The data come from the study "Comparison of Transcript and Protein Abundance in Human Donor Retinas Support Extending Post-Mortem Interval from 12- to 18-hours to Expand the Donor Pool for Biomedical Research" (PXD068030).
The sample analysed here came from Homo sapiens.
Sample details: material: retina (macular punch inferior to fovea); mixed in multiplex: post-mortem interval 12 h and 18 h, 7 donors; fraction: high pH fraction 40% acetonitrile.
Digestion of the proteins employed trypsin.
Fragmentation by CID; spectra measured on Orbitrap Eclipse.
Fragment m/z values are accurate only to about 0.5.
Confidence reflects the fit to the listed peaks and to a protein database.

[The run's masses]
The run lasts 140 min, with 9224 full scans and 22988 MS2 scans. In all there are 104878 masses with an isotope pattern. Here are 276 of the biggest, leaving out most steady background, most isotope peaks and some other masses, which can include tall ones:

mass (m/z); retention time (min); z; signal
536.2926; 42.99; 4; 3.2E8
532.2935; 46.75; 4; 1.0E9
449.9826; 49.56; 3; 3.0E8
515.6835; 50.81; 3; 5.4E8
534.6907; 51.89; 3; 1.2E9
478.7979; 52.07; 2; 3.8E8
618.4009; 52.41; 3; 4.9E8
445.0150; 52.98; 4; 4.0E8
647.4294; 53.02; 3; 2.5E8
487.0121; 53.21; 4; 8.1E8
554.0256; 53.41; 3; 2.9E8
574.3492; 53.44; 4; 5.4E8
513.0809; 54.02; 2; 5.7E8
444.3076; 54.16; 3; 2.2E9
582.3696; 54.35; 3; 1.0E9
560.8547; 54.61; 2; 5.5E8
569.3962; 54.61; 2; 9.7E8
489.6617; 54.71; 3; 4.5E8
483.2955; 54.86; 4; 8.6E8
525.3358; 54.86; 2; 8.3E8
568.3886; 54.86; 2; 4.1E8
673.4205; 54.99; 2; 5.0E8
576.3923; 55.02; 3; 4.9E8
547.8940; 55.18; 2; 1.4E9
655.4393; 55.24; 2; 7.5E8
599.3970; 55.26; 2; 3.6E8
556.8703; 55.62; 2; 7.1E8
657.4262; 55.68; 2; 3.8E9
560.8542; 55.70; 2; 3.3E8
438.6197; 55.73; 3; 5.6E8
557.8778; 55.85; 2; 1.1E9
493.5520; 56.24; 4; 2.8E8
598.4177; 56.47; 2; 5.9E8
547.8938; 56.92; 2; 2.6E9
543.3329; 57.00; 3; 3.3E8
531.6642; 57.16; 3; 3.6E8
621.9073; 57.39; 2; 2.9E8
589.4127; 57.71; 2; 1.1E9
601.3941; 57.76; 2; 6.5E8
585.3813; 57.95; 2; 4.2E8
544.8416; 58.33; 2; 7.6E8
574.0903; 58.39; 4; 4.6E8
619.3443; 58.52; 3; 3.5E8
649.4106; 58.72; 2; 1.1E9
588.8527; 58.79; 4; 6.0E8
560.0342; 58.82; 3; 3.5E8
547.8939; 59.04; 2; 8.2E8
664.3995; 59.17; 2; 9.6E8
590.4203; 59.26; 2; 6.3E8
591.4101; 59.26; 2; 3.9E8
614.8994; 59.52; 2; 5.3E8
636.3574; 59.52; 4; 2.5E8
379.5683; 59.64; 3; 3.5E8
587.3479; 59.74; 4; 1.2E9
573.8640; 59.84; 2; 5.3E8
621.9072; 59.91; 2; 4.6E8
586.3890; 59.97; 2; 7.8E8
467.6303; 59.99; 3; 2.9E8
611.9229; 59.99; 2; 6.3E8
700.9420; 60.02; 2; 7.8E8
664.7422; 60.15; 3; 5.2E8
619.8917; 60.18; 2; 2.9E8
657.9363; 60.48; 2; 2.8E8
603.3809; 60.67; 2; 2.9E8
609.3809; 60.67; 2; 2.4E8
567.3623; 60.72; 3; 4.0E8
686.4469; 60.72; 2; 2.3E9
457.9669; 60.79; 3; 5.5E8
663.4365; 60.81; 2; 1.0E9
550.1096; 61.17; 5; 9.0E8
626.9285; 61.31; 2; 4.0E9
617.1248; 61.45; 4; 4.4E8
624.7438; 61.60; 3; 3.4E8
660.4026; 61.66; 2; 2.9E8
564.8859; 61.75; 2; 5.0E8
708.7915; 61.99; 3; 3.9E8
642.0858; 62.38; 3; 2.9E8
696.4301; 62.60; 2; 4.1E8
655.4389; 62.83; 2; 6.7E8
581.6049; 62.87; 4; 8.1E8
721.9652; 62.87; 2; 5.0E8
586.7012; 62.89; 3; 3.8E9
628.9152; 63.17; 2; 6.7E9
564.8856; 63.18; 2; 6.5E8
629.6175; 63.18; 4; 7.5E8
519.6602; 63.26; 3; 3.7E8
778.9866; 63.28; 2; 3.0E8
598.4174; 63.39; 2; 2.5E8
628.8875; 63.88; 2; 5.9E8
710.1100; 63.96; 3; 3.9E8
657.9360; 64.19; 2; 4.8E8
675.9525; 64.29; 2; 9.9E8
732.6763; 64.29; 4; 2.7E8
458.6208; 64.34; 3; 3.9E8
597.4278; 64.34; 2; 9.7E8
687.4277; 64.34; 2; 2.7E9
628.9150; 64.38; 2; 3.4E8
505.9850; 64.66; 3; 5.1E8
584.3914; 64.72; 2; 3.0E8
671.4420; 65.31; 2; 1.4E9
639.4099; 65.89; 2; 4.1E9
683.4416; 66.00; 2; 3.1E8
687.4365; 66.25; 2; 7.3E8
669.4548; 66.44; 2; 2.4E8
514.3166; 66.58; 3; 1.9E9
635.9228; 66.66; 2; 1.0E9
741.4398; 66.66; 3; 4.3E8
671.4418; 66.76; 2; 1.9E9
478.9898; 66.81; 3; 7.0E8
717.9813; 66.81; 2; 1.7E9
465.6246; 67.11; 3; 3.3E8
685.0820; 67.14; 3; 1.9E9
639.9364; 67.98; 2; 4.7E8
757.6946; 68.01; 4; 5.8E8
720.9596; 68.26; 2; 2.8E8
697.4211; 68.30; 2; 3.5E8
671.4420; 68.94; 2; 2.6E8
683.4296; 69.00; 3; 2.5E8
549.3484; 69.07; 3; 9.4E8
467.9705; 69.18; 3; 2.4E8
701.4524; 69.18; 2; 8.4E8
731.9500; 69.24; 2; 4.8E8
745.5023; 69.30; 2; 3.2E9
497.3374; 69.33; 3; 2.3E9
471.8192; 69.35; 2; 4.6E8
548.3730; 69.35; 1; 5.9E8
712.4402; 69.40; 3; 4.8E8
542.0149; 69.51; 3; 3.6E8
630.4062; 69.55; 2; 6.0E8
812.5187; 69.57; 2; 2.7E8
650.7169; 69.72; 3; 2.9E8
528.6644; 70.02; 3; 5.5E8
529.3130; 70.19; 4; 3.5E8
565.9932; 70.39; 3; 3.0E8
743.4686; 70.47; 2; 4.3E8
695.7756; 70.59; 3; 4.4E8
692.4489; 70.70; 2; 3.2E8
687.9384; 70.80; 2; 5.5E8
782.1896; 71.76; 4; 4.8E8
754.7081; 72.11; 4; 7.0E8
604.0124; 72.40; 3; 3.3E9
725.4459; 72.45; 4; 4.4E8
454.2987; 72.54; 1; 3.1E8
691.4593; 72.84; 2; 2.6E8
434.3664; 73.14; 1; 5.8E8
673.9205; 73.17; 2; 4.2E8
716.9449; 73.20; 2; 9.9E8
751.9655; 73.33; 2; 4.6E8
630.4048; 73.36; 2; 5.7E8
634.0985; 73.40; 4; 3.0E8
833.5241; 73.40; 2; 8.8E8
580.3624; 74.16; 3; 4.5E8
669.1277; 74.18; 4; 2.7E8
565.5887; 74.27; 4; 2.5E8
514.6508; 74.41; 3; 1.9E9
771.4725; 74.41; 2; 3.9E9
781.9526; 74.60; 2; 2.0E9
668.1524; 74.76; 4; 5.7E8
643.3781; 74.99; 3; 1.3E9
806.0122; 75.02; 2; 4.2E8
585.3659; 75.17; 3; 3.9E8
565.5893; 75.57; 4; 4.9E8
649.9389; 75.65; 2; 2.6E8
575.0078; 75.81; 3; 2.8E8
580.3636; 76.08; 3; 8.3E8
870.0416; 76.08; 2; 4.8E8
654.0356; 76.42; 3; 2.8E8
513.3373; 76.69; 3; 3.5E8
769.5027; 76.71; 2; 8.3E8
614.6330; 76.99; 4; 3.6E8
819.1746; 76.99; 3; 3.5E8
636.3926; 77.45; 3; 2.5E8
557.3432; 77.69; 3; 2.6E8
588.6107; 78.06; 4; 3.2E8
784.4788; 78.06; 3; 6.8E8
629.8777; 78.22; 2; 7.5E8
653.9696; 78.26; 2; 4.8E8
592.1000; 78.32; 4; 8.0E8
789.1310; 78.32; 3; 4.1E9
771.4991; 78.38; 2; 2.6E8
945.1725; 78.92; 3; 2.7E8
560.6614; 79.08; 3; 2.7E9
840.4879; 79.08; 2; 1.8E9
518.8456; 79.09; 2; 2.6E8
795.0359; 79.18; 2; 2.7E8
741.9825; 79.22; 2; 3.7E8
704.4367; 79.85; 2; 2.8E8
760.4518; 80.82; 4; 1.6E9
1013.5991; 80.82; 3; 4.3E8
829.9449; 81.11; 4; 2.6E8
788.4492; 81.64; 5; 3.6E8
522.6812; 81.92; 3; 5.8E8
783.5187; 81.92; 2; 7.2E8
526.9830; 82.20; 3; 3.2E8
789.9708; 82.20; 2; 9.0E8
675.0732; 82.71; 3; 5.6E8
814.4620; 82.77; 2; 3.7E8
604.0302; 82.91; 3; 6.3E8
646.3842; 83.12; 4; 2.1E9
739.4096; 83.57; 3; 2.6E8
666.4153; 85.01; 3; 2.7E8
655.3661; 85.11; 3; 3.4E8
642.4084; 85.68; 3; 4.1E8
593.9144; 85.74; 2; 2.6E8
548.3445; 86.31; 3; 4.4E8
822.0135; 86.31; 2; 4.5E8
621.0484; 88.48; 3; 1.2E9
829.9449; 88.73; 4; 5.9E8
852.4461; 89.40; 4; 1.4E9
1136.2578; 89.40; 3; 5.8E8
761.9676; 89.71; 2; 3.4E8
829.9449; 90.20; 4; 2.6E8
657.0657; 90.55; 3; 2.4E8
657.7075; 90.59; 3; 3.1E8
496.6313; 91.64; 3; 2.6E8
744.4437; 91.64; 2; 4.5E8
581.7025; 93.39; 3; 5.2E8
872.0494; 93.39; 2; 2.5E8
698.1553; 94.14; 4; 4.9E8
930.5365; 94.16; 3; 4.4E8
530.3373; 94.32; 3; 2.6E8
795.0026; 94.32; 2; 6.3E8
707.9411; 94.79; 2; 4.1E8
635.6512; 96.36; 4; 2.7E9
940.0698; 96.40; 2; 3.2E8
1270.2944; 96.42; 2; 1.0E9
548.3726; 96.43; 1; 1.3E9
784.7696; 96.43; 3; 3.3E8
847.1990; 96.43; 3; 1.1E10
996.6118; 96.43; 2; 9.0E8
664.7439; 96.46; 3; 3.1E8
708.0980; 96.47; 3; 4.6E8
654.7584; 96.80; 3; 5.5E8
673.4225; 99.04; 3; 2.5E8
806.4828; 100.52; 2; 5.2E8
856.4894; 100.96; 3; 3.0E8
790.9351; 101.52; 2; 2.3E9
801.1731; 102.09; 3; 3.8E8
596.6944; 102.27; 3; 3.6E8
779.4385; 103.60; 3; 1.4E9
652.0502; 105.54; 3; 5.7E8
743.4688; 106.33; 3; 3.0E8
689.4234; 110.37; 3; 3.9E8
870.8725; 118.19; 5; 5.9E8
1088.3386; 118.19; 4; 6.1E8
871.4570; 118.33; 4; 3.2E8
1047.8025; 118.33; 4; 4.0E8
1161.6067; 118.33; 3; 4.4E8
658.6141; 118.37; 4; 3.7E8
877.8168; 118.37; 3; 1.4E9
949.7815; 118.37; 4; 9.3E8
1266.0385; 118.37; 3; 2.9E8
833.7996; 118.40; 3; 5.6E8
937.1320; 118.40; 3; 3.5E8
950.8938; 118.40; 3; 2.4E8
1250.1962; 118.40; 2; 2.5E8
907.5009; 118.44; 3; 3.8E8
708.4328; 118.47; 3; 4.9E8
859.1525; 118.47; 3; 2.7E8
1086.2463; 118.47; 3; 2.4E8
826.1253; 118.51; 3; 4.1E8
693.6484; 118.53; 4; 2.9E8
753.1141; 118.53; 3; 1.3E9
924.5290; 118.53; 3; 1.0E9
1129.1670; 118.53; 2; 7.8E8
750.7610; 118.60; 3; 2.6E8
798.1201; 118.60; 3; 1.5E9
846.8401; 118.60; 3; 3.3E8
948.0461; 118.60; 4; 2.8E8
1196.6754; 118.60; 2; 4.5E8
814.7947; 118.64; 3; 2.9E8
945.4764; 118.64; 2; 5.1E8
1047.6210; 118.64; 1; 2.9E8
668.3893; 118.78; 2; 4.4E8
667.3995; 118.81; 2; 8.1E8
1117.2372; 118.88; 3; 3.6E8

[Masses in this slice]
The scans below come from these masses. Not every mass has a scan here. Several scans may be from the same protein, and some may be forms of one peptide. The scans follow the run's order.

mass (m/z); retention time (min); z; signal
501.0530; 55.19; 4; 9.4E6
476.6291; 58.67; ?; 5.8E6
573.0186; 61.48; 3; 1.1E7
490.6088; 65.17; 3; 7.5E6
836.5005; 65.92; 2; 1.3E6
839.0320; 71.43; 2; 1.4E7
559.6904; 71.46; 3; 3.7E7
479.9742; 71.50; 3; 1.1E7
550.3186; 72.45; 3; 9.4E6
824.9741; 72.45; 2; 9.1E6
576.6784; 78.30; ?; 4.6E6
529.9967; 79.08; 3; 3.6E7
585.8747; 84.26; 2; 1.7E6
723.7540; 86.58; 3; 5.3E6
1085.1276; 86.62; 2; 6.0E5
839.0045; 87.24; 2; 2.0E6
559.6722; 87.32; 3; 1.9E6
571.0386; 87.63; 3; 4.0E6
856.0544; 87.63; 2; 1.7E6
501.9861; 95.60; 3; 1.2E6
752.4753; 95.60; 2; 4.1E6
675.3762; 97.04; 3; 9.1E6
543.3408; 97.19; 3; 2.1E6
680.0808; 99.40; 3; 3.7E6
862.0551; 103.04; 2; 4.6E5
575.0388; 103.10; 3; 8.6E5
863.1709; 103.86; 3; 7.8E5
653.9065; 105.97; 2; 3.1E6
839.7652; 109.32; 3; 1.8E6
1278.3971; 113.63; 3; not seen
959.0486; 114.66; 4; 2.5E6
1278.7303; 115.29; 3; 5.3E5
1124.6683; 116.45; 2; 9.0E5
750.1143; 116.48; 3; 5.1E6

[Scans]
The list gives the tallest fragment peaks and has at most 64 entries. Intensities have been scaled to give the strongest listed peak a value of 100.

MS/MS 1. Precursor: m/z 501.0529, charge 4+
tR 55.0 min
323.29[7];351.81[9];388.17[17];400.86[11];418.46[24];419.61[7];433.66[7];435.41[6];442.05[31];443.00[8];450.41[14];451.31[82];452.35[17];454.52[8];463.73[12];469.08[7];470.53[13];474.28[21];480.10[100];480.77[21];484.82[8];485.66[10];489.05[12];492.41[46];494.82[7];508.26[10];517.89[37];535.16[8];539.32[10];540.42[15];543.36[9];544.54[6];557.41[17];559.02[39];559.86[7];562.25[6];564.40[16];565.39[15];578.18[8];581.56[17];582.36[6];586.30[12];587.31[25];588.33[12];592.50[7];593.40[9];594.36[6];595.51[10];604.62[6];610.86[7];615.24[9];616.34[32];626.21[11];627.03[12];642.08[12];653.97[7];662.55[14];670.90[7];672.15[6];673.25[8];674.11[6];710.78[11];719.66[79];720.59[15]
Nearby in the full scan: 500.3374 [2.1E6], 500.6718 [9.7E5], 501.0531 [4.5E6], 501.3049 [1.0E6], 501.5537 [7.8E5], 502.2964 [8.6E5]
Ranked matches: {"[TMTpro]-FIHVSHLNANIK[TMTpro]": "99%"}
Source protein: NADH dehydrogenase [ubiquinone] 1 alpha subcomplex subunit 9, mitochondrial (NDUFA9, Q16795)
Annotation: 451.31 [y1], 564.40 [y2], 489.05 [y6++], 557.41 [y7++], 351.81 [b3++], 627.03 [b8++], 662.55 [b9++], 442.05 [b9+++], 719.66 [b10++], 517.89 [b11+++], 480.10 [b10+++ or y10+++]

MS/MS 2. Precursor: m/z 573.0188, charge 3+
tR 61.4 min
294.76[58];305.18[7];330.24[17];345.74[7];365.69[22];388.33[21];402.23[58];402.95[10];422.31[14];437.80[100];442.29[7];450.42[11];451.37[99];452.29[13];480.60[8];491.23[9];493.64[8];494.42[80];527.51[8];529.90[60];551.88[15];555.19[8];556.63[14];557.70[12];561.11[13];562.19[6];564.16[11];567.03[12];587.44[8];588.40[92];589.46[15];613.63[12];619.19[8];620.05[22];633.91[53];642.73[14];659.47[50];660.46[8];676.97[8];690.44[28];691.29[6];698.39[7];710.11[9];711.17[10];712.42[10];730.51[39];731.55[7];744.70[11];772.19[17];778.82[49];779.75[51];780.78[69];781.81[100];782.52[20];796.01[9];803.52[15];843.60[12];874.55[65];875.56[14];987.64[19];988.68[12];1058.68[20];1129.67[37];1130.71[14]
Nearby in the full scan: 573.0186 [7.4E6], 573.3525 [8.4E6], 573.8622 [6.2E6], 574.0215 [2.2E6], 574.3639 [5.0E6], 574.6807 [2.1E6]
Ranked matches: {"[TMTpro]-WAQLAIAAHK[TMTpro]": "99%"}
Source protein: Unconventional myosin-VIIa (MYO7A, Q13402)
Annotation: 451.37 [y1], 588.40 [y2], 294.76 [y2++], 659.47 [y3], 330.24 [y3++], 730.51 [y4], 843.60 [y5], 422.31 [y5++], 491.23 [b1], 690.44 [b3], 345.74 [b3++], 803.52 [b4], 874.55 [b5], 437.80 [b5++], 987.64 [b6], 494.42 [b6++], 1058.68 [b7], 529.90 [b7++], 1129.67 [b8], 633.91 [b9++], 567.03 [precursor-H2O+++], 452.29 [y1 iso1], 589.46 [y2 iso1], 660.46 [y3 iso1], 691.29 [b3 iso1], 731.55 [y4 iso1], 875.56 [b5 iso1], 988.68 [b6 iso1], 1130.71 [b8 iso1]

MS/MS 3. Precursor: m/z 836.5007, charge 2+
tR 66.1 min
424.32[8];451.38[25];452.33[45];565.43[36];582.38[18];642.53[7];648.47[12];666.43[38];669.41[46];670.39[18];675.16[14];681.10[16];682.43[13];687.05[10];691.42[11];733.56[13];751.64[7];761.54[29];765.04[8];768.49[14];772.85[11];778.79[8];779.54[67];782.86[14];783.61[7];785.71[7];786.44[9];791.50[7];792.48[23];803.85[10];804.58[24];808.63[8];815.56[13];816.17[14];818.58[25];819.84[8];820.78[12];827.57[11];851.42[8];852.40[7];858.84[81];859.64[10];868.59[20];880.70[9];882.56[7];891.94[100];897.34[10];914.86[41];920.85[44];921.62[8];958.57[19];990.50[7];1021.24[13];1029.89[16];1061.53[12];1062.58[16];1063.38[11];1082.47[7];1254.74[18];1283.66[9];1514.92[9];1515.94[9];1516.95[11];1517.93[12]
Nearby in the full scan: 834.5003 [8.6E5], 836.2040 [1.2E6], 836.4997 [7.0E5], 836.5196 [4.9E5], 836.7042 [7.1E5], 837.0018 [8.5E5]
Ranked matches: {"[TMTpro]-ITATIWSSGK[TMTpro]": "90%"}
Source protein: TATA box-binding protein-like 1 (TBPL1, P62380)
Annotation: 451.38 [y1], 682.43 [y4], 868.59 [y5], 1082.47 [y7], 1254.74 [y9], 691.42 [b4], 804.58 [b5], 990.50 [b6], 851.42 [y5-NH3], 786.44 [b5-H2O], 827.57 [precursor-H2O++]

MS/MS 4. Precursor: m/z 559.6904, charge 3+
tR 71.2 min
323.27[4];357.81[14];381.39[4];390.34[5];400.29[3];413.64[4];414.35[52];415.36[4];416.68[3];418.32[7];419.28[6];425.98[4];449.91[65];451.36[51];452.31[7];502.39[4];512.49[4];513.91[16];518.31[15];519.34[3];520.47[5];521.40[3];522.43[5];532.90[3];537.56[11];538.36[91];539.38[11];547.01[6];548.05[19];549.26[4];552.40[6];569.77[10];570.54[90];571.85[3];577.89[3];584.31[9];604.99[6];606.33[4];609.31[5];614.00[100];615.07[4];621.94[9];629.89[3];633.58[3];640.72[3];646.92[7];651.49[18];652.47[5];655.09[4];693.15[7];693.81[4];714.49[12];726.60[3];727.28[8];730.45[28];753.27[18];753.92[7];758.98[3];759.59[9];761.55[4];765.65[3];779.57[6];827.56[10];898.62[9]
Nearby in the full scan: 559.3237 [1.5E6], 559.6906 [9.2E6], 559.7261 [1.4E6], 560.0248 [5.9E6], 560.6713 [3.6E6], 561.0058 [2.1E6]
Ranked matches: {"[TMTpro]-IPQAIAQLSK[TMTpro]": "99%"}
Source protein: NADH dehydrogenase [ubiquinone] 1 alpha subcomplex subunit 9, mitochondrial (NDUFA9, Q16795)
Annotation: 451.36 [y1], 538.36 [y2], 651.49 [y3], 779.57 [y4], 518.31 [y7++], 418.32 [b1], 714.49 [b4], 357.81 [b4++], 827.56 [b5], 414.35 [b5++], 898.62 [b6], 449.91 [b6++], 513.91 [b7++], 570.54 [b8++], 614.00 [b9++], 761.55 [y4-H2O], 452.31 [y1 iso1], 539.38 [y2 iso1], 652.47 [y3 iso1]

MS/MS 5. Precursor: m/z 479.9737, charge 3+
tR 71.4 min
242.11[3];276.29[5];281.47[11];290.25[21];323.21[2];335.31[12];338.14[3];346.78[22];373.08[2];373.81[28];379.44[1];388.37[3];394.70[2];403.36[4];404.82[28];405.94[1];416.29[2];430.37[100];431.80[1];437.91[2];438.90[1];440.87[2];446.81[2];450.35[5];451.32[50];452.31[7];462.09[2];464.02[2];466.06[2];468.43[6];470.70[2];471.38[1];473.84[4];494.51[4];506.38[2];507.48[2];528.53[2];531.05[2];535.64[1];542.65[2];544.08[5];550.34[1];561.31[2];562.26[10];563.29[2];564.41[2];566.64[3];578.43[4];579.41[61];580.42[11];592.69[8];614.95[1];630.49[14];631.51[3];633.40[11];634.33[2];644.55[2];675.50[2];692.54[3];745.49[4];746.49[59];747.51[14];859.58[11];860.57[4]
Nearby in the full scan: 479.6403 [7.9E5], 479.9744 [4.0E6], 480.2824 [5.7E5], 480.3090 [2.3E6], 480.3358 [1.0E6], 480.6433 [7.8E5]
Ranked matches: {"[TMTpro]-AWALLQK[TMTpro]": "98%"}
Source protein: Bifunctional coenzyme A synthase (COASY, Q13057)
Annotation: 451.32 [y1], 579.41 [y2], 290.25 [y2++], 692.54 [y3], 346.78 [y3++], 403.36 [y4++], 562.26 [b2], 633.40 [b3], 746.49 [b4], 373.81 [b4++], 859.58 [b5], 430.37 [b5++], 494.51 [b6++], 452.31 [y1 iso1], 563.29 [b2 iso1], 580.42 [y2 iso1], 634.33 [b3 iso1], 747.51 [b4 iso1], 860.57 [b5 iso1]

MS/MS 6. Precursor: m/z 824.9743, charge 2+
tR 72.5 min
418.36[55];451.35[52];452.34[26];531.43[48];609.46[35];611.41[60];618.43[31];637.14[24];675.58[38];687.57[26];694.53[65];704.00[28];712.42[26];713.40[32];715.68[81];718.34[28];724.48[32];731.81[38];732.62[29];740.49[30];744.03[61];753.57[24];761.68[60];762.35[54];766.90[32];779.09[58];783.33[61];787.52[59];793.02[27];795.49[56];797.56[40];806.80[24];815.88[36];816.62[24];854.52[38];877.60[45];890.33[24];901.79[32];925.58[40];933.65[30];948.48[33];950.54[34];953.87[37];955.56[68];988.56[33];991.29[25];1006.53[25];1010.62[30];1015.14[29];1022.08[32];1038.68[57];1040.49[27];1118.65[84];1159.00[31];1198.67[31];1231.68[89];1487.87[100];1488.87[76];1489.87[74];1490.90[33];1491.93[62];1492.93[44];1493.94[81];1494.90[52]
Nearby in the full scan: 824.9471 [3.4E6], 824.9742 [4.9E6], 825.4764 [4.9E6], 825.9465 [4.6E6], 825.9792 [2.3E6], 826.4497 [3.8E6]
Ranked matches: {"[TMTpro]-LLYC[Carbamidomethyl]ALC[Carbamidomethyl]K[TMTpro]": "99%"}
Source protein: Zinc finger protein 385A (ZNF385A, Q96PM9)
Annotation: 451.35 [y1], 611.41 [y2], 724.48 [y3], 795.49 [y4], 955.56 [y5], 1118.65 [y6], 1231.68 [y7], 418.36 [b1], 531.43 [b2], 694.53 [b3], 854.52 [b4], 925.58 [b5], 1038.68 [b6], 1198.67 [b7], 1010.62 [a6], 815.88 [precursor-H2O++]

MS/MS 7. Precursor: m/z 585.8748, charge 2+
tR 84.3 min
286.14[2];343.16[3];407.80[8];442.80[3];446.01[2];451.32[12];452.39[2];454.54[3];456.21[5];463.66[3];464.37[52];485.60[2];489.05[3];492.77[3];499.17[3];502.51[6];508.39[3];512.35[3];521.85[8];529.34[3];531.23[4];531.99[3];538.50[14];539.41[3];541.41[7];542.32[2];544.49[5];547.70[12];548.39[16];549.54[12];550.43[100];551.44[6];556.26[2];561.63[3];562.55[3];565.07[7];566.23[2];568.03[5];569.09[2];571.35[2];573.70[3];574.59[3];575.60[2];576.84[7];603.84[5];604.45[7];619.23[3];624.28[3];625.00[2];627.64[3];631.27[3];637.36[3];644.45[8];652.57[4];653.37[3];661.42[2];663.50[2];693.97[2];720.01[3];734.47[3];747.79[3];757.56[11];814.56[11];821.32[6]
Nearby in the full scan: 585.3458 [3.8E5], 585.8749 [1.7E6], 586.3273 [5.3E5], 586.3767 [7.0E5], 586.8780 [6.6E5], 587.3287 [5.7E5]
Ranked matches: no confident match

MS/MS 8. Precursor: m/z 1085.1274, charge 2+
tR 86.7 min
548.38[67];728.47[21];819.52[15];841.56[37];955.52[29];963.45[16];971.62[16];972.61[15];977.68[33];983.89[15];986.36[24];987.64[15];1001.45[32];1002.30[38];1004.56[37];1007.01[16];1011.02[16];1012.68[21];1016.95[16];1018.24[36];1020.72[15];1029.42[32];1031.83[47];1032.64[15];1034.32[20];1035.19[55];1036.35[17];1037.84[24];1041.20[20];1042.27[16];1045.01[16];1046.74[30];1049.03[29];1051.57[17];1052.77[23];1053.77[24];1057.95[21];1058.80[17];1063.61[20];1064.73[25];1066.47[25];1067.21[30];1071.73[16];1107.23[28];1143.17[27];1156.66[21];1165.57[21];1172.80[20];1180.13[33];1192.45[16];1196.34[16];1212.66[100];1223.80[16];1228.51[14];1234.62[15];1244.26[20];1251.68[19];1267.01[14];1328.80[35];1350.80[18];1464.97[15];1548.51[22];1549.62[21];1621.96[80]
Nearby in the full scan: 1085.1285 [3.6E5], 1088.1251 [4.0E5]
Ranked matches: {"[TMTpro]-LFYIYTSGTTGLPK[TMTpro]": "99%"}
Source protein: Long-chain fatty acid transport protein 1 (SLC27A1, Q6PCB7) (or a close relative)
Annotation: 548.38 [y2], 819.52 [y5], 977.68 [y7], 1064.73 [y8], 1328.80 [y10], 728.47 [b3], 841.56 [b4], 1004.56 [b5], 1350.80 [b9], 1621.96 [b12]

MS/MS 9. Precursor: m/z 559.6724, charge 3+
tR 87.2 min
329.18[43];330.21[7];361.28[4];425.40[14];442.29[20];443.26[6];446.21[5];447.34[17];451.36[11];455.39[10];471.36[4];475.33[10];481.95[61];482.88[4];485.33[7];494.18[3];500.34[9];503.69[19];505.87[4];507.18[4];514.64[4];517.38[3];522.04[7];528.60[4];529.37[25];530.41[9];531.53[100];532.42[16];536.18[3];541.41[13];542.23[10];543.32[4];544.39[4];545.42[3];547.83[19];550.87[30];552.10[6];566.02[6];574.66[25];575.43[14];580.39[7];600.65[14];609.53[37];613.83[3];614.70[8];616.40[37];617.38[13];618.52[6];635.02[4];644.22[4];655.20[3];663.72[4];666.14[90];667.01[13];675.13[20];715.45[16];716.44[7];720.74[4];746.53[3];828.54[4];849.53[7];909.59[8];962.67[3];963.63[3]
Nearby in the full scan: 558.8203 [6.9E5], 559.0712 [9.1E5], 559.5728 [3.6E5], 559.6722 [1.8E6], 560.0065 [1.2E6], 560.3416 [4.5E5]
Ranked matches: {"[TMTpro]-VAVFQLVSSLPGR": "99%"}
Source protein: Tectonin beta-propeller repeat-containing protein 2 (TECPR2, O15040)
Annotation: 329.18 [y3], 442.29 [y4], 529.37 [y5], 616.40 [y6], 715.45 [y7], 828.54 [y8], 475.33 [b2], 849.53 [b5], 962.67 [b6], 481.95 [b6++], 531.53 [b7++], 675.13 [b10++], 609.53 [b9-H2O++], 666.14 [b10-H2O++], 447.34 [a2], 443.26 [y4 iso1], 530.41 [y5 iso1], 617.38 [y6 iso1], 716.44 [y7 iso1]

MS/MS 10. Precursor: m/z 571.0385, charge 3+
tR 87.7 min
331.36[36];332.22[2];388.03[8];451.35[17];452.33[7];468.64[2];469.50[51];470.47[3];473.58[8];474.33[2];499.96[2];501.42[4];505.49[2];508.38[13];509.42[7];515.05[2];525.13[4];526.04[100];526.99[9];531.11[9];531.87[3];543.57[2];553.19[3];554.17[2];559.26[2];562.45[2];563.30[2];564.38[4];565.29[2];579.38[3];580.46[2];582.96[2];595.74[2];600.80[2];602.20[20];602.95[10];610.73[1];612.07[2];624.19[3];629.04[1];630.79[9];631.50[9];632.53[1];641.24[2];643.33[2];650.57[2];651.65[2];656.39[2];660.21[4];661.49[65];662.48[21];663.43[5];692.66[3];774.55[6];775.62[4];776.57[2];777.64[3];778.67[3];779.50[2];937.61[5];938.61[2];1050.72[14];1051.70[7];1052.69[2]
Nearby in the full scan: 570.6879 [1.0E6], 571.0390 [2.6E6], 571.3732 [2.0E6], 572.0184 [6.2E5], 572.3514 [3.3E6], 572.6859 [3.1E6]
Ranked matches: {"[TMTpro]-ITIAAYLPLK[TMTpro]": "99%"}
Source protein: Nuclear pore membrane glycoprotein 210 (NUP210, Q8TEM1)
Annotation: 451.35 [y1], 564.38 [y2], 661.49 [y3], 331.36 [y3++], 1050.72 [b7], 526.04 [b7++], 630.79 [b9++], 501.42 [b2-H2O], 469.50 [y5++ or b6++], 452.33 [y1 iso1], 662.48 [y3 iso1], 1051.70 [b7 iso1]

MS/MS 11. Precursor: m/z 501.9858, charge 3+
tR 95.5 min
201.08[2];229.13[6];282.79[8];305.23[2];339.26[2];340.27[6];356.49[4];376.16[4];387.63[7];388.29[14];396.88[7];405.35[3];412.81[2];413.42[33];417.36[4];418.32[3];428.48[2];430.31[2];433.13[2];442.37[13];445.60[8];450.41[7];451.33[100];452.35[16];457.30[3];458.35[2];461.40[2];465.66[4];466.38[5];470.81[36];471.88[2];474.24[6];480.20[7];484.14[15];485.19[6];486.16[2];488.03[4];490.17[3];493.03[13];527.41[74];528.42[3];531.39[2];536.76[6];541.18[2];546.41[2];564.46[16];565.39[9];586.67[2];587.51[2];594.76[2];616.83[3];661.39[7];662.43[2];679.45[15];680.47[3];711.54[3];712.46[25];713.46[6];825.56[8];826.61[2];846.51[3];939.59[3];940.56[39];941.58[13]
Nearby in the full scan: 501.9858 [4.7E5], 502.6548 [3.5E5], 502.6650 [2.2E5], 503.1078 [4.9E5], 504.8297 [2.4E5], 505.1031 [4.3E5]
Ranked matches: {"[TMTpro]-LFFLDLK[TMTpro]": "99%"}
Source protein: Long-chain fatty acid transport protein 1 (SLC27A1, Q6PCB7)
Annotation: 451.33 [y1], 564.46 [y2], 282.79 [y2++], 679.45 [y3], 340.27 [y3++], 396.88 [y4++], 939.59 [y5], 712.46 [b3], 825.56 [b4], 413.42 [b4++], 940.56 [b5], 527.41 [b6++], 546.41 [y2-H2O], 661.39 [y3-H2O], 452.35 [y1 iso1], 662.43 [y3-H2O iso1], 680.47 [y3 iso1], 713.46 [b3 iso1], 826.61 [b4 iso1], 941.58 [b5 iso1]

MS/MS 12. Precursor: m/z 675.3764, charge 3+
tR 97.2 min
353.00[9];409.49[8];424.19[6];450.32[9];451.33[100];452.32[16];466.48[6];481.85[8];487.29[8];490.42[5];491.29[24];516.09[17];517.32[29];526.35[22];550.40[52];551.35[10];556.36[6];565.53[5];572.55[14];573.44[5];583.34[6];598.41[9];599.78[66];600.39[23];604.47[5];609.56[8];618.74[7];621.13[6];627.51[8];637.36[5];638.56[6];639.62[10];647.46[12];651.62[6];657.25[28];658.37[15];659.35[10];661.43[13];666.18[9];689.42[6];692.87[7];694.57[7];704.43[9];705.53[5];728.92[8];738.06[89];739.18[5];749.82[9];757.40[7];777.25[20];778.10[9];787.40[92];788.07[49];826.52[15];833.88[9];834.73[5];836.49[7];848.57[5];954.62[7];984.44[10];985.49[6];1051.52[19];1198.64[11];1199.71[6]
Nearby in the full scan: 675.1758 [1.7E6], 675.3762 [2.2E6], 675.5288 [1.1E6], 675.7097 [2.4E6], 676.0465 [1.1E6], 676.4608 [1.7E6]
Ranked matches: {"[TMTpro]-WPTFGSAFFEVK[TMTpro]": "99%"}
Source protein: Unconventional myosin-VIIa (MYO7A, Q13402) (or a close relative)
Annotation: 451.33 [y1], 550.40 [y2], 826.52 [y4], 487.29 [y5++], 491.29 [b1], 689.42 [b3], 836.49 [b4], 1051.52 [b7], 526.35 [b7++], 1198.64 [b8], 599.78 [b8++], 738.06 [b10++], 787.40 [b11++], 481.85 [b6-H2O++], 517.32 [b7-H2O++], 728.92 [b10-H2O++], 661.43 [a3 or y3-H2O], 452.32 [y1 iso1], 551.35 [y2 iso1], 1199.71 [b8 iso1]

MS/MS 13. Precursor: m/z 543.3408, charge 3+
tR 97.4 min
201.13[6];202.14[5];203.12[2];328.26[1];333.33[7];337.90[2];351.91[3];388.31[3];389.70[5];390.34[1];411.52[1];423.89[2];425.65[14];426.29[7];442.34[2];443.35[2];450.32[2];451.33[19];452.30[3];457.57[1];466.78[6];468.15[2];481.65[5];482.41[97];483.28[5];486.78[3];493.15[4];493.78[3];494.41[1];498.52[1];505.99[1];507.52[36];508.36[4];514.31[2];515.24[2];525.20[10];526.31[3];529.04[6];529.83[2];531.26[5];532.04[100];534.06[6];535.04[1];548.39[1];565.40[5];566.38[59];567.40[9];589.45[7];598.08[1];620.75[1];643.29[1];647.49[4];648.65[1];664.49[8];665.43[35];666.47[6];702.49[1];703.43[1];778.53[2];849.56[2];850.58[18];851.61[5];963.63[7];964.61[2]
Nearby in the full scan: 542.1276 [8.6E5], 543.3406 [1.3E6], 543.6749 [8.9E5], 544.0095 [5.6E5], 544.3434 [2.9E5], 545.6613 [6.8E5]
Ranked matches: {"[TMTpro]-LFVWIVDK[TMTpro]": "99%"}
Source protein: Unconventional myosin-VIIa (MYO7A, Q13402)
Annotation: 451.33 [y1], 566.38 [y2], 665.43 [y3], 778.53 [y4], 389.70 [y4++], 565.40 [b2], 664.49 [b3], 850.58 [b4], 425.65 [b4++], 963.63 [b5], 482.41 [b5++], 532.04 [b6++], 589.45 [b7++], 452.30 [y1 iso1], 567.40 [y2 iso1], 666.47 [y3 iso1], 851.61 [b4 iso1]

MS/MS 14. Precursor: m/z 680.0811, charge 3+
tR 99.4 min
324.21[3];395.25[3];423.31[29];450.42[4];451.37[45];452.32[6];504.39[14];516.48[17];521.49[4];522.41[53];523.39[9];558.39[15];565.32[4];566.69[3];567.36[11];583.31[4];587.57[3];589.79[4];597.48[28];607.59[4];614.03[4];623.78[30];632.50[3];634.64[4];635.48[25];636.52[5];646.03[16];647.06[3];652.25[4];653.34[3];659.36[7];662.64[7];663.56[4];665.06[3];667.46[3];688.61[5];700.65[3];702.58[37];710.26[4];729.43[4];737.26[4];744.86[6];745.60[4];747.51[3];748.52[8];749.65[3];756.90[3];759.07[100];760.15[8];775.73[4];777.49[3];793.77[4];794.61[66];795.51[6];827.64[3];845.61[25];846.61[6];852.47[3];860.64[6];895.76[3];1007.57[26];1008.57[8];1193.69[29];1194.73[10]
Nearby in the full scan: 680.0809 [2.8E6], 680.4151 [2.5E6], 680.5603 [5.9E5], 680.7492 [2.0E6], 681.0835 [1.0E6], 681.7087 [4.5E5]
Ranked matches: {"[TMTpro]-ILTDIM[Oxidation]WPIIAK[TMTpro]": "99%"}
Source protein: Bifunctional coenzyme A synthase (COASY, Q13057)
Annotation: 451.37 [y1], 522.41 [y2], 635.48 [y3], 748.52 [y4], 845.61 [y5], 423.31 [y5++], 516.48 [y6++], 589.79 [y7++], 632.50 [b3], 747.51 [b4], 860.64 [b5], 1007.57 [b6], 1193.69 [b7], 597.48 [b7++], 646.03 [b8++], 702.58 [b9++], 759.07 [b10++], 794.61 [b11++], 827.64 [y5-H2O], 729.43 [b4-H2O], 504.39 [y2-H2O or b6++], 452.32 [y1 iso1], 523.39 [y2 iso1], 636.52 [y3 iso1], 749.65 [y4 iso1], 846.61 [y5 iso1], 1008.57 [b6 iso1], 1194.73 [b7 iso1]

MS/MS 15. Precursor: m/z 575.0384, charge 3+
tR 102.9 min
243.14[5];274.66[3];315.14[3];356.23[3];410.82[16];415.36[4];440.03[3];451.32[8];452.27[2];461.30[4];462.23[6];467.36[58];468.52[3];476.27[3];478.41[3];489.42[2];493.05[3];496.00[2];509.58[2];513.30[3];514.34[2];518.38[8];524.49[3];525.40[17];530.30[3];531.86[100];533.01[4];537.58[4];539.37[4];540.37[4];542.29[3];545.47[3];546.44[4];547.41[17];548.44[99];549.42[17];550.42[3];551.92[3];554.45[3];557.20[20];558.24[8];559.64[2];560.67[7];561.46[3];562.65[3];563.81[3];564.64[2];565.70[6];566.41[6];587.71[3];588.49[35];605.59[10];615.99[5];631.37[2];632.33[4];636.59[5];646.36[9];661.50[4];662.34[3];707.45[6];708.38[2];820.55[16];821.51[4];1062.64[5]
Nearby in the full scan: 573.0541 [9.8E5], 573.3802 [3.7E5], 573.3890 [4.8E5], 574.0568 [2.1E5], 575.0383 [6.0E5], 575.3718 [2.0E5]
Ranked matches: {"[TMTpro]-ALFALLEIPK[TMTpro]": "99%"}
Source protein: Protein furry homolog-like (FRYL, O94915)
Annotation: 451.32 [y1], 548.44 [y2], 661.50 [y3], 489.42 [b2], 707.45 [b4], 820.55 [b5], 410.82 [b5++], 467.36 [b6++], 1062.64 [b7], 531.86 [b7++], 588.49 [b8++], 549.42 [y2 iso1], 708.38 [b4 iso1], 821.51 [b5 iso1]

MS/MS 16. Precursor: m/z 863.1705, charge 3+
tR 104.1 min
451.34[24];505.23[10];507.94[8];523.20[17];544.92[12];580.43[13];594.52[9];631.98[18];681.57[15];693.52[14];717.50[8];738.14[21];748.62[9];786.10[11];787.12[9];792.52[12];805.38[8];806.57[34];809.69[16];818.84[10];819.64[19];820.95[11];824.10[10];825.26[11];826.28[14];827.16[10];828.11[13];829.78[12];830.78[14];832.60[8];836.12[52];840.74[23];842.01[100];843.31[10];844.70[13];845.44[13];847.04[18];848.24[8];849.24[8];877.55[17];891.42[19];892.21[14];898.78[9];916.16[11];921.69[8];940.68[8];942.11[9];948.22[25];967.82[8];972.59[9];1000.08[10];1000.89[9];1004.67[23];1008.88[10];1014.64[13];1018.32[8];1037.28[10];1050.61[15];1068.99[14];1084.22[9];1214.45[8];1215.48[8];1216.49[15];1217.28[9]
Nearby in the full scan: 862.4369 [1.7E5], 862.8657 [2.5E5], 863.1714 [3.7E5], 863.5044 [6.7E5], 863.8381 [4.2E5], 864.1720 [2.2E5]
Ranked matches: {"[TMTpro]-VQM[Oxidation]LPQAVC[Carbamidomethyl]LLHALLEK[TMTpro]": "99%"}
Source protein: Laforin (EPM2A, O95278)
Annotation: 451.34 [y1], 580.43 [y2], 693.52 [y3], 806.57 [y4], 877.55 [y5], 1014.64 [y6], 507.94 [y6++], 786.10 [y11++], 898.78 [y13++], 792.52 [b4], 594.52 [b8++], 948.22 [b14++], 1004.67 [b15++]

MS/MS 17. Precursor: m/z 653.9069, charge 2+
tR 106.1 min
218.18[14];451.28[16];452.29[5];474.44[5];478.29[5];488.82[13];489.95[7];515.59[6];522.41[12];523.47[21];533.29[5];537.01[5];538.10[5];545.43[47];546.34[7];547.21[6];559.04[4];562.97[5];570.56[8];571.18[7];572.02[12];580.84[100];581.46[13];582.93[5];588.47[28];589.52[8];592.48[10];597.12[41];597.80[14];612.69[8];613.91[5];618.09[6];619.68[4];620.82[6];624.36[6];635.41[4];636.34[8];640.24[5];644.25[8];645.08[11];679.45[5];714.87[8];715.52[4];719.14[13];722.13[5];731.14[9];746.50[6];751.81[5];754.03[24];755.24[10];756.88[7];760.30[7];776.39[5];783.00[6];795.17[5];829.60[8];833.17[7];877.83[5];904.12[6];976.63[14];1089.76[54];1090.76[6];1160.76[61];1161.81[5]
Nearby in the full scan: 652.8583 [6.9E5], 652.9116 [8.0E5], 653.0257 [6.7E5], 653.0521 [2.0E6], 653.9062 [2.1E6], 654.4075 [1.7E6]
Ranked matches: {"[TMTpro]-ILLANFLAQ": "99%"}
Source protein: Glucose-6-phosphate isomerase (GPI, P06744)
Annotation: 218.18 [y2], 478.29 [y4], 592.48 [y5], 776.39 [y7], 715.52 [b4], 829.60 [b5], 976.63 [b6], 1089.76 [b7], 1160.76 [b8], 645.08 [precursor-H2O++], 1090.76 [b7 iso1], 1161.81 [b8 iso1]

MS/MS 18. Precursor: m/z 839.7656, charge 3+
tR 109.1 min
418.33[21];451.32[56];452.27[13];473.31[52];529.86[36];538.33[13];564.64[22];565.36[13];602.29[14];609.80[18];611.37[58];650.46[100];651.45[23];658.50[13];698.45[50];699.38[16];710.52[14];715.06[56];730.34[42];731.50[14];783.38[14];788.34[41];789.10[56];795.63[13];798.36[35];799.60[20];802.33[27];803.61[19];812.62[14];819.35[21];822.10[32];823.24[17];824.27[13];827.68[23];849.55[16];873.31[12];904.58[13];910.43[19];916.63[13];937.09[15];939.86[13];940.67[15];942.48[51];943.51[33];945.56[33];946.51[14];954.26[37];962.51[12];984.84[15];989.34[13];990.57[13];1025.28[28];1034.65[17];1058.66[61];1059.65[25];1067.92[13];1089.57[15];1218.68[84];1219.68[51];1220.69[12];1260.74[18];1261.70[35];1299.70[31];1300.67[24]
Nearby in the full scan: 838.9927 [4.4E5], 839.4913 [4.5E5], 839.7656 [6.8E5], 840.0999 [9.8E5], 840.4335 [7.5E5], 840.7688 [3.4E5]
Ranked matches: {"[TMTpro]-FAQFFLC[Carbamidomethyl]PLFDESC[Carbamidomethyl]K[TMTpro]": "99%"}
Source protein: Insulin-degrading enzyme (IDE, P14735)
Annotation: 451.32 [y1], 611.37 [y2], 698.45 [y3], 942.48 [y5], 1089.57 [y6], 1299.70 [y8], 650.46 [y8++], 730.34 [y9++], 798.36 [b4], 945.56 [b5], 1058.66 [b6], 1218.68 [b7], 609.80 [b7++], 658.50 [b8++], 715.06 [b9++], 788.34 [b10++], 910.43 [b12++], 954.26 [b13++], 699.38 [y3 iso1], 943.51 [y5 iso1], 946.51 [b5 iso1], 1059.65 [b6 iso1], 1219.68 [b7 iso1], 1300.67 [y8 iso1]

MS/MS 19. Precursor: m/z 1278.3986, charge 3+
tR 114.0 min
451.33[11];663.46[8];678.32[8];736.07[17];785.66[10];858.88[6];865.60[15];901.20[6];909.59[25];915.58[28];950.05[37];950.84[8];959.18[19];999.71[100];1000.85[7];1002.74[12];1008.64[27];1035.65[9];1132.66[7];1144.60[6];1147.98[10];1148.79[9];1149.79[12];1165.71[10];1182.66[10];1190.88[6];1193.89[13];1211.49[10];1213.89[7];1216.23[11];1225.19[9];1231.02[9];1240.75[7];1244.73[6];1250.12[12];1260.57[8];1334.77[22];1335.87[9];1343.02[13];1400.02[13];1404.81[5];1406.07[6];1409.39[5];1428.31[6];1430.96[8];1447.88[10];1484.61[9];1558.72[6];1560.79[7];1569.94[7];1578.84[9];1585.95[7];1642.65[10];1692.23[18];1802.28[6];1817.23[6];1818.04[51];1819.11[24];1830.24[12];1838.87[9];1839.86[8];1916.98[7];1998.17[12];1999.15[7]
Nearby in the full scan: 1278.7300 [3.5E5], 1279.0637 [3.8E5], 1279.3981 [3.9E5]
Ranked matches: {"[TMTpro]-GLYGIK[TMTpro]DDVFLSVPC[Carbamidomethyl]ILGQNGISDLVK[TMTpro]": "99%"}
Source protein: L-lactate dehydrogenase A chain (LDHA, P00338)
Annotation: 451.33 [y1], 663.46 [y3], 865.60 [y5], 1035.65 [y7], 1149.79 [y8], 1334.77 [y10], 1447.88 [y11], 1818.04 [y14], 909.59 [y14++], 1002.74 [y16++], 1182.66 [y19++], 1240.75 [b6], 736.07 [b8++], 785.66 [b9++], 1830.24 [b11], 915.58 [b11++], 1008.64 [b13++], 1193.89 [b16++], 1250.12 [b17++], 1343.02 [b19++], 1400.02 [b20++], 1428.31 [b21++], 1585.95 [b24++], 1642.65 [b25++], 1692.23 [b26++], 1430.96 [y11-NH3], 1998.17 [b13-H2O], 999.71 [b13-H2O++], 950.05 [y15-H2O++ or b12-H2O++], 959.18 [y15++ or b12++], 1335.87 [y10 iso1], 1819.11 [y14 iso1]

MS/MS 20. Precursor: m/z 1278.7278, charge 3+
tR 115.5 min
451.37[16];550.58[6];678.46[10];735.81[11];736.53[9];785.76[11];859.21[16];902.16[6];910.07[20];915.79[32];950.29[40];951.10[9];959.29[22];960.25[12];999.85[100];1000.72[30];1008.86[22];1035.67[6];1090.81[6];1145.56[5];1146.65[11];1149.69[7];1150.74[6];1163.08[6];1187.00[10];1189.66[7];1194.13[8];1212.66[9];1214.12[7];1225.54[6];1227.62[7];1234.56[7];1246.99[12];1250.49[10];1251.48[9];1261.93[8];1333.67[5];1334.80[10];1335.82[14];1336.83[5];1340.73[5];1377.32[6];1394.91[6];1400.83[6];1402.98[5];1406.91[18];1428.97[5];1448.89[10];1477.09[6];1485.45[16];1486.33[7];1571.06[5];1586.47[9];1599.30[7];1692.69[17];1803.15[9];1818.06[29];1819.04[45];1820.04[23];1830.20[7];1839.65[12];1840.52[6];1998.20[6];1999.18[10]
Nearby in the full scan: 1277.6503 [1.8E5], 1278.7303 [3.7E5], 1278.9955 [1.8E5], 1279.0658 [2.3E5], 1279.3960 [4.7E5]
Against scan 19, the neutral mass is about 0.99 Da heavier. The peaks in common include scan 19's b11, b11++, b13++, b17++, b26++, y1, y7 and y14++.
Ranked matches: {"[TMTpro]-GLYGIK[TMTpro]DDVFLSVPC[Carbamidomethyl]ILGQN[Deamidated]GISDLVK[TMTpro]": "90%", "[TMTpro]-GLYGIK[TMTpro]DDVFLSVPC[Carbamidomethyl]ILGQ[Deamidated]NGISDLVK[TMTpro]": "5%"}
Same sequence; the site is what is uncertain.
Source protein: L-lactate dehydrogenase A chain (LDHA, P00338)
Annotation (top candidate): 451.37 [y1], 550.58 [y2], 1035.67 [y7], 1335.82 [y10], 1448.89 [y11], 1819.04 [y14], 910.07 [y14++], 1599.30 [y24++], 678.46 [b7++], 735.81 [b8++], 785.76 [b9++], 859.21 [b10++], 1830.20 [b11], 915.79 [b11++], 959.29 [b12++], 1008.86 [b13++], 1250.49 [b17++], 1428.97 [b21++], 1485.45 [b22++], 1586.47 [b24++], 1692.69 [b26++], 1998.20 [b13-H2O], 1999.18 [b13-NH3], 999.85 [b13-H2O++], 1336.83 [y10 iso1], 1820.04 [y14 iso1]

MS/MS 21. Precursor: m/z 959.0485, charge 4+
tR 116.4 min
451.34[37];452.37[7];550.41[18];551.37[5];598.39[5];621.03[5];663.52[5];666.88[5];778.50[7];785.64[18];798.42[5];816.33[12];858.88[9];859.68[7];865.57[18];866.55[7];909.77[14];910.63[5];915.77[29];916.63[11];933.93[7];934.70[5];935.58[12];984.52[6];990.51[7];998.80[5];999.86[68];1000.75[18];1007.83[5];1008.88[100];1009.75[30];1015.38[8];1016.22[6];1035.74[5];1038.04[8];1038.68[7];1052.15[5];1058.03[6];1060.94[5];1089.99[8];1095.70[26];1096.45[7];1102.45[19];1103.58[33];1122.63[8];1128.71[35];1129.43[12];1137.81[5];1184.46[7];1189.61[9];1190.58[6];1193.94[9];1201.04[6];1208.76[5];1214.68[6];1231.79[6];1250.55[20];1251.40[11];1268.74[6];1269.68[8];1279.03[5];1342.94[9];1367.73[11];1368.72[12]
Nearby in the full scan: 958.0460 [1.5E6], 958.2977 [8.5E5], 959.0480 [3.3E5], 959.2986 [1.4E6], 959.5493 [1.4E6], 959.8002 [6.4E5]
Same neutral mass as scan 19, at another charge, but 2 min later. The peaks in common include that scan's b16++, b17++, b19++, y1, y3, y5, y7 and y14++.
Ranked matches: {"[TMTpro]-GLYGIK[TMTpro]DDVFLSVPC[Carbamidomethyl]ILGQNGISDLVK[TMTpro]": "99%"}
Source protein: L-lactate dehydrogenase A chain (LDHA, P00338)
Annotation: 451.34 [y1], 550.41 [y2], 663.52 [y3], 778.50 [y4], 865.57 [y5], 1035.74 [y7], 909.77 [y14++], 621.03 [b6++], 785.64 [b9++], 858.88 [b10++], 915.77 [b11++], 1008.88 [b13++], 1193.94 [b16++], 1250.55 [b17++], 1279.03 [b18++], 1342.94 [b19++], 999.86 [b13-H2O++], 452.37 [y1 iso1], 551.37 [y2 iso1], 866.55 [y5 iso1]

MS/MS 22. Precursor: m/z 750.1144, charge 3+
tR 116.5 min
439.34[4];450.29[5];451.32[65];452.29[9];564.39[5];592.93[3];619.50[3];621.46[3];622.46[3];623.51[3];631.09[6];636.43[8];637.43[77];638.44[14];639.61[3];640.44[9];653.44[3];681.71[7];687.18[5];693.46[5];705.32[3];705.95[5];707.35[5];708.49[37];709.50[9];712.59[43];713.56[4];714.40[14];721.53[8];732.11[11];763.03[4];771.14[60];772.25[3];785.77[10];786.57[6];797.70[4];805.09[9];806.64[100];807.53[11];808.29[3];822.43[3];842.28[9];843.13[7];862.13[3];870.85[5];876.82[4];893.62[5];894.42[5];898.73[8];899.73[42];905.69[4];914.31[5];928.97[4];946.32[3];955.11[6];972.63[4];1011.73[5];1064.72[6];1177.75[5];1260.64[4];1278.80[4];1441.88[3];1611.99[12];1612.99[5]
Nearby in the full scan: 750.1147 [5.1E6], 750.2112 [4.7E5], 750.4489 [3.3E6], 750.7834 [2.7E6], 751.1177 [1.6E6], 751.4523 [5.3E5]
Ranked matches: {"LLIVSNPVDILTYVAWK[TMTpro]": "98%"}
Source protein: L-lactate dehydrogenase A chain (LDHA, P00338) (or a close relative)
Annotation: 451.32 [y1], 637.43 [y2], 708.49 [y3], 807.53 [y4], 592.93 [y7++], 805.09 [y11++], 862.13 [y12++], 905.69 [y13++], 955.11 [y14++], 1011.73 [y15++], 439.34 [b4], 640.44 [b6], 1064.72 [b10], 1177.75 [b11], 1278.80 [b12], 1441.88 [b13], 721.53 [b13++], 771.14 [b14++], 1611.99 [b15], 806.64 [b15++], 899.73 [b16++], 619.50 [y2-H2O], 712.59 [b13-H2O++], 452.29 [y1 iso1], 638.44 [y2 iso1], 1612.99 [b15 iso1]

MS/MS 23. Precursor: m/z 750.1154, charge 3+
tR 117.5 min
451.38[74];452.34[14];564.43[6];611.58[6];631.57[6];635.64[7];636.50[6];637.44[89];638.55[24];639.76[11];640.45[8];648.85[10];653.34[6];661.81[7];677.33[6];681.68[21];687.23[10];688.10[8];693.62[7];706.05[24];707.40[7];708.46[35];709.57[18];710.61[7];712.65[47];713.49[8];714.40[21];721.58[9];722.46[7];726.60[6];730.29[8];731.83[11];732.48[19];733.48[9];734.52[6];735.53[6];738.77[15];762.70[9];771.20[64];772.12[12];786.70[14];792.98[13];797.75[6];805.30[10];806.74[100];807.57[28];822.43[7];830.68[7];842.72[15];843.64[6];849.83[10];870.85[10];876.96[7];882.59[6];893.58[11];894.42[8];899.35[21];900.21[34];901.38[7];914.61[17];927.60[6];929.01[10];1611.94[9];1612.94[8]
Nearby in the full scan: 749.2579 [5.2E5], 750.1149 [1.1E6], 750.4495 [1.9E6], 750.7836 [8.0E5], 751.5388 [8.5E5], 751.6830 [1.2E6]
The same precursor as scan 22. Shared peaks include that scan's b14++, b15, b15++, b16++, y1, y2, y3 and y11++.
Ranked matches: {"LLIVSNPVDILTYVAWK[TMTpro]": "85%"}
Source protein: L-lactate dehydrogenase A chain (LDHA, P00338) (or a close relative)
Annotation: 451.38 [y1], 637.44 [y2], 708.46 [y3], 805.30 [y11++], 640.45 [b6], 721.58 [b13++], 771.20 [b14++], 1611.94 [b15], 806.74 [b15++], 899.35 [b16++], 712.65 [b13-H2O++], 797.75 [b15-H2O++], 452.34 [y1 iso1], 638.55 [y2 iso1], 709.57 [y3 iso1], 1612.94 [b15 iso1]

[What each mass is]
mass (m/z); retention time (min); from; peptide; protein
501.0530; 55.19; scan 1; [TMTpro]-FIHVSHLNANIK[TMTpro]; NDUFA9
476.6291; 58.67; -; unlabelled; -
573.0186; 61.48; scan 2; [TMTpro]-WAQLAIAAHK[TMTpro]; MYO7A
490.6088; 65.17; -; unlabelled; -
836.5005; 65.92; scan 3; [TMTpro]-ITATIWSSGK[TMTpro]; TBPL1
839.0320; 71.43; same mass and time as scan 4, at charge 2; [TMTpro]-IPQAIAQLSK[TMTpro]; NDUFA9
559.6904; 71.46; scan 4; [TMTpro]-IPQAIAQLSK[TMTpro]; NDUFA9
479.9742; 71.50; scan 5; [TMTpro]-AWALLQK[TMTpro]; COASY
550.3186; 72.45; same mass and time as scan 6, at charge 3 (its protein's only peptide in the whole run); [TMTpro]-LLYC[Carbamidomethyl]ALC[Carbamidomethyl]K[TMTpro]; ZNF385A (rests on one peptide)
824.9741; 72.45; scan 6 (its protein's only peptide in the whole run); [TMTpro]-LLYC[Carbamidomethyl]ALC[Carbamidomethyl]K[TMTpro]; ZNF385A (rests on one peptide)
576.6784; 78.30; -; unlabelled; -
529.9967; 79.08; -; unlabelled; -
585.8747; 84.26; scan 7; unlabelled; -
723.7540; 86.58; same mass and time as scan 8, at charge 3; [TMTpro]-LFYIYTSGTTGLPK[TMTpro]; SLC27A1 (or a close relative)
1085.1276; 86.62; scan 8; [TMTpro]-LFYIYTSGTTGLPK[TMTpro]; SLC27A1 (or a close relative)
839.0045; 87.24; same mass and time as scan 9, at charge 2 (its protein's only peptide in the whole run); [TMTpro]-VAVFQLVSSLPGR; TECPR2 (rests on one peptide)
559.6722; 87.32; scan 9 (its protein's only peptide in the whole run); [TMTpro]-VAVFQLVSSLPGR; TECPR2 (rests on one peptide)
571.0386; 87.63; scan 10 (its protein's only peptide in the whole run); [TMTpro]-ITIAAYLPLK[TMTpro]; NUP210 (rests on one peptide)
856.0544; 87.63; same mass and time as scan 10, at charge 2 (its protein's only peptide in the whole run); [TMTpro]-ITIAAYLPLK[TMTpro]; NUP210 (rests on one peptide)
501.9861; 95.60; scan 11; [TMTpro]-LFFLDLK[TMTpro]; SLC27A1
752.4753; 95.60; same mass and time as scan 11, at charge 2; [TMTpro]-LFFLDLK[TMTpro]; SLC27A1
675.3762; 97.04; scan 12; [TMTpro]-WPTFGSAFFEVK[TMTpro]; MYO7A (or a close relative)
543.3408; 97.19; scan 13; [TMTpro]-LFVWIVDK[TMTpro]; MYO7A
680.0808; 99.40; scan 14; [TMTpro]-ILTDIM[Oxidation]WPIIAK[TMTpro]; COASY
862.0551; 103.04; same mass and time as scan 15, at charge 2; [TMTpro]-ALFALLEIPK[TMTpro]; FRYL
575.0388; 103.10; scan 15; [TMTpro]-ALFALLEIPK[TMTpro]; FRYL
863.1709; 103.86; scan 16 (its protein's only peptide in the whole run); [TMTpro]-VQM[Oxidation]LPQAVC[Carbamidomethyl]LLHALLEK[TMTpro]; EPM2A (rests on one peptide)
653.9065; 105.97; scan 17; [TMTpro]-ILLANFLAQ; GPI
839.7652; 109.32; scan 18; [TMTpro]-FAQFFLC[Carbamidomethyl]PLFDESC[Carbamidomethyl]K[TMTpro]; IDE
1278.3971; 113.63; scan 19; [TMTpro]-GLYGIK[TMTpro]DDVFLSVPC[Carbamidomethyl]ILGQNGISDLVK[TMTpro]; LDHA
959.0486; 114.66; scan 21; [TMTpro]-GLYGIK[TMTpro]DDVFLSVPC[Carbamidomethyl]ILGQNGISDLVK[TMTpro]; LDHA
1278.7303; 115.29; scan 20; [TMTpro]-GLYGIK[TMTpro]DDVFLSVPC[Carbamidomethyl]ILGQN[Deamidated]GISDLVK[TMTpro] (site uncertain); LDHA
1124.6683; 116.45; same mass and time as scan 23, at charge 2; LLIVSNPVDILTYVAWK[TMTpro]; LDHA (or a close relative)
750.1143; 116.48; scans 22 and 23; LLIVSNPVDILTYVAWK[TMTpro]; LDHA (or a close relative)

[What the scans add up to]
- Scans 1 and 4: 2 peptides of NADH dehydrogenase [ubiquinone] 1 alpha subcomplex subunit 9, mitochondrial (NDUFA9, Q16795). These scans cover residues 148-157 and 164-175 of its 377 residues.
- Scans 2, 12 and 13: 3 peptides of Unconventional myosin-VIIa (MYO7A, Q13402). These scans cover residues 406-413, 1431-1440 and 2107-2118 of its 2215 residues. 1 of the peptides could also come from a close relative.
- Scans 5 and 14: 2 peptides of Bifunctional coenzyme A synthase (COASY, Q13057). These scans cover residues 439-450 and 548-554 of its 564 residues.
- Scans 8 and 11: 2 peptides of Long-chain fatty acid transport protein 1 (SLC27A1, Q6PCB7). These scans cover residues 244-257 and 618-624 of its 646 residues. 1 of the peptides could also come from a close relative.
- Scans 19, 20, 21, 22 and 23: 2 peptides of L-lactate dehydrogenase A chain (LDHA, P00338). These scans cover residues 133-149 and 279-305 of its 332 residues. 1 of the peptides could also come from a close relative.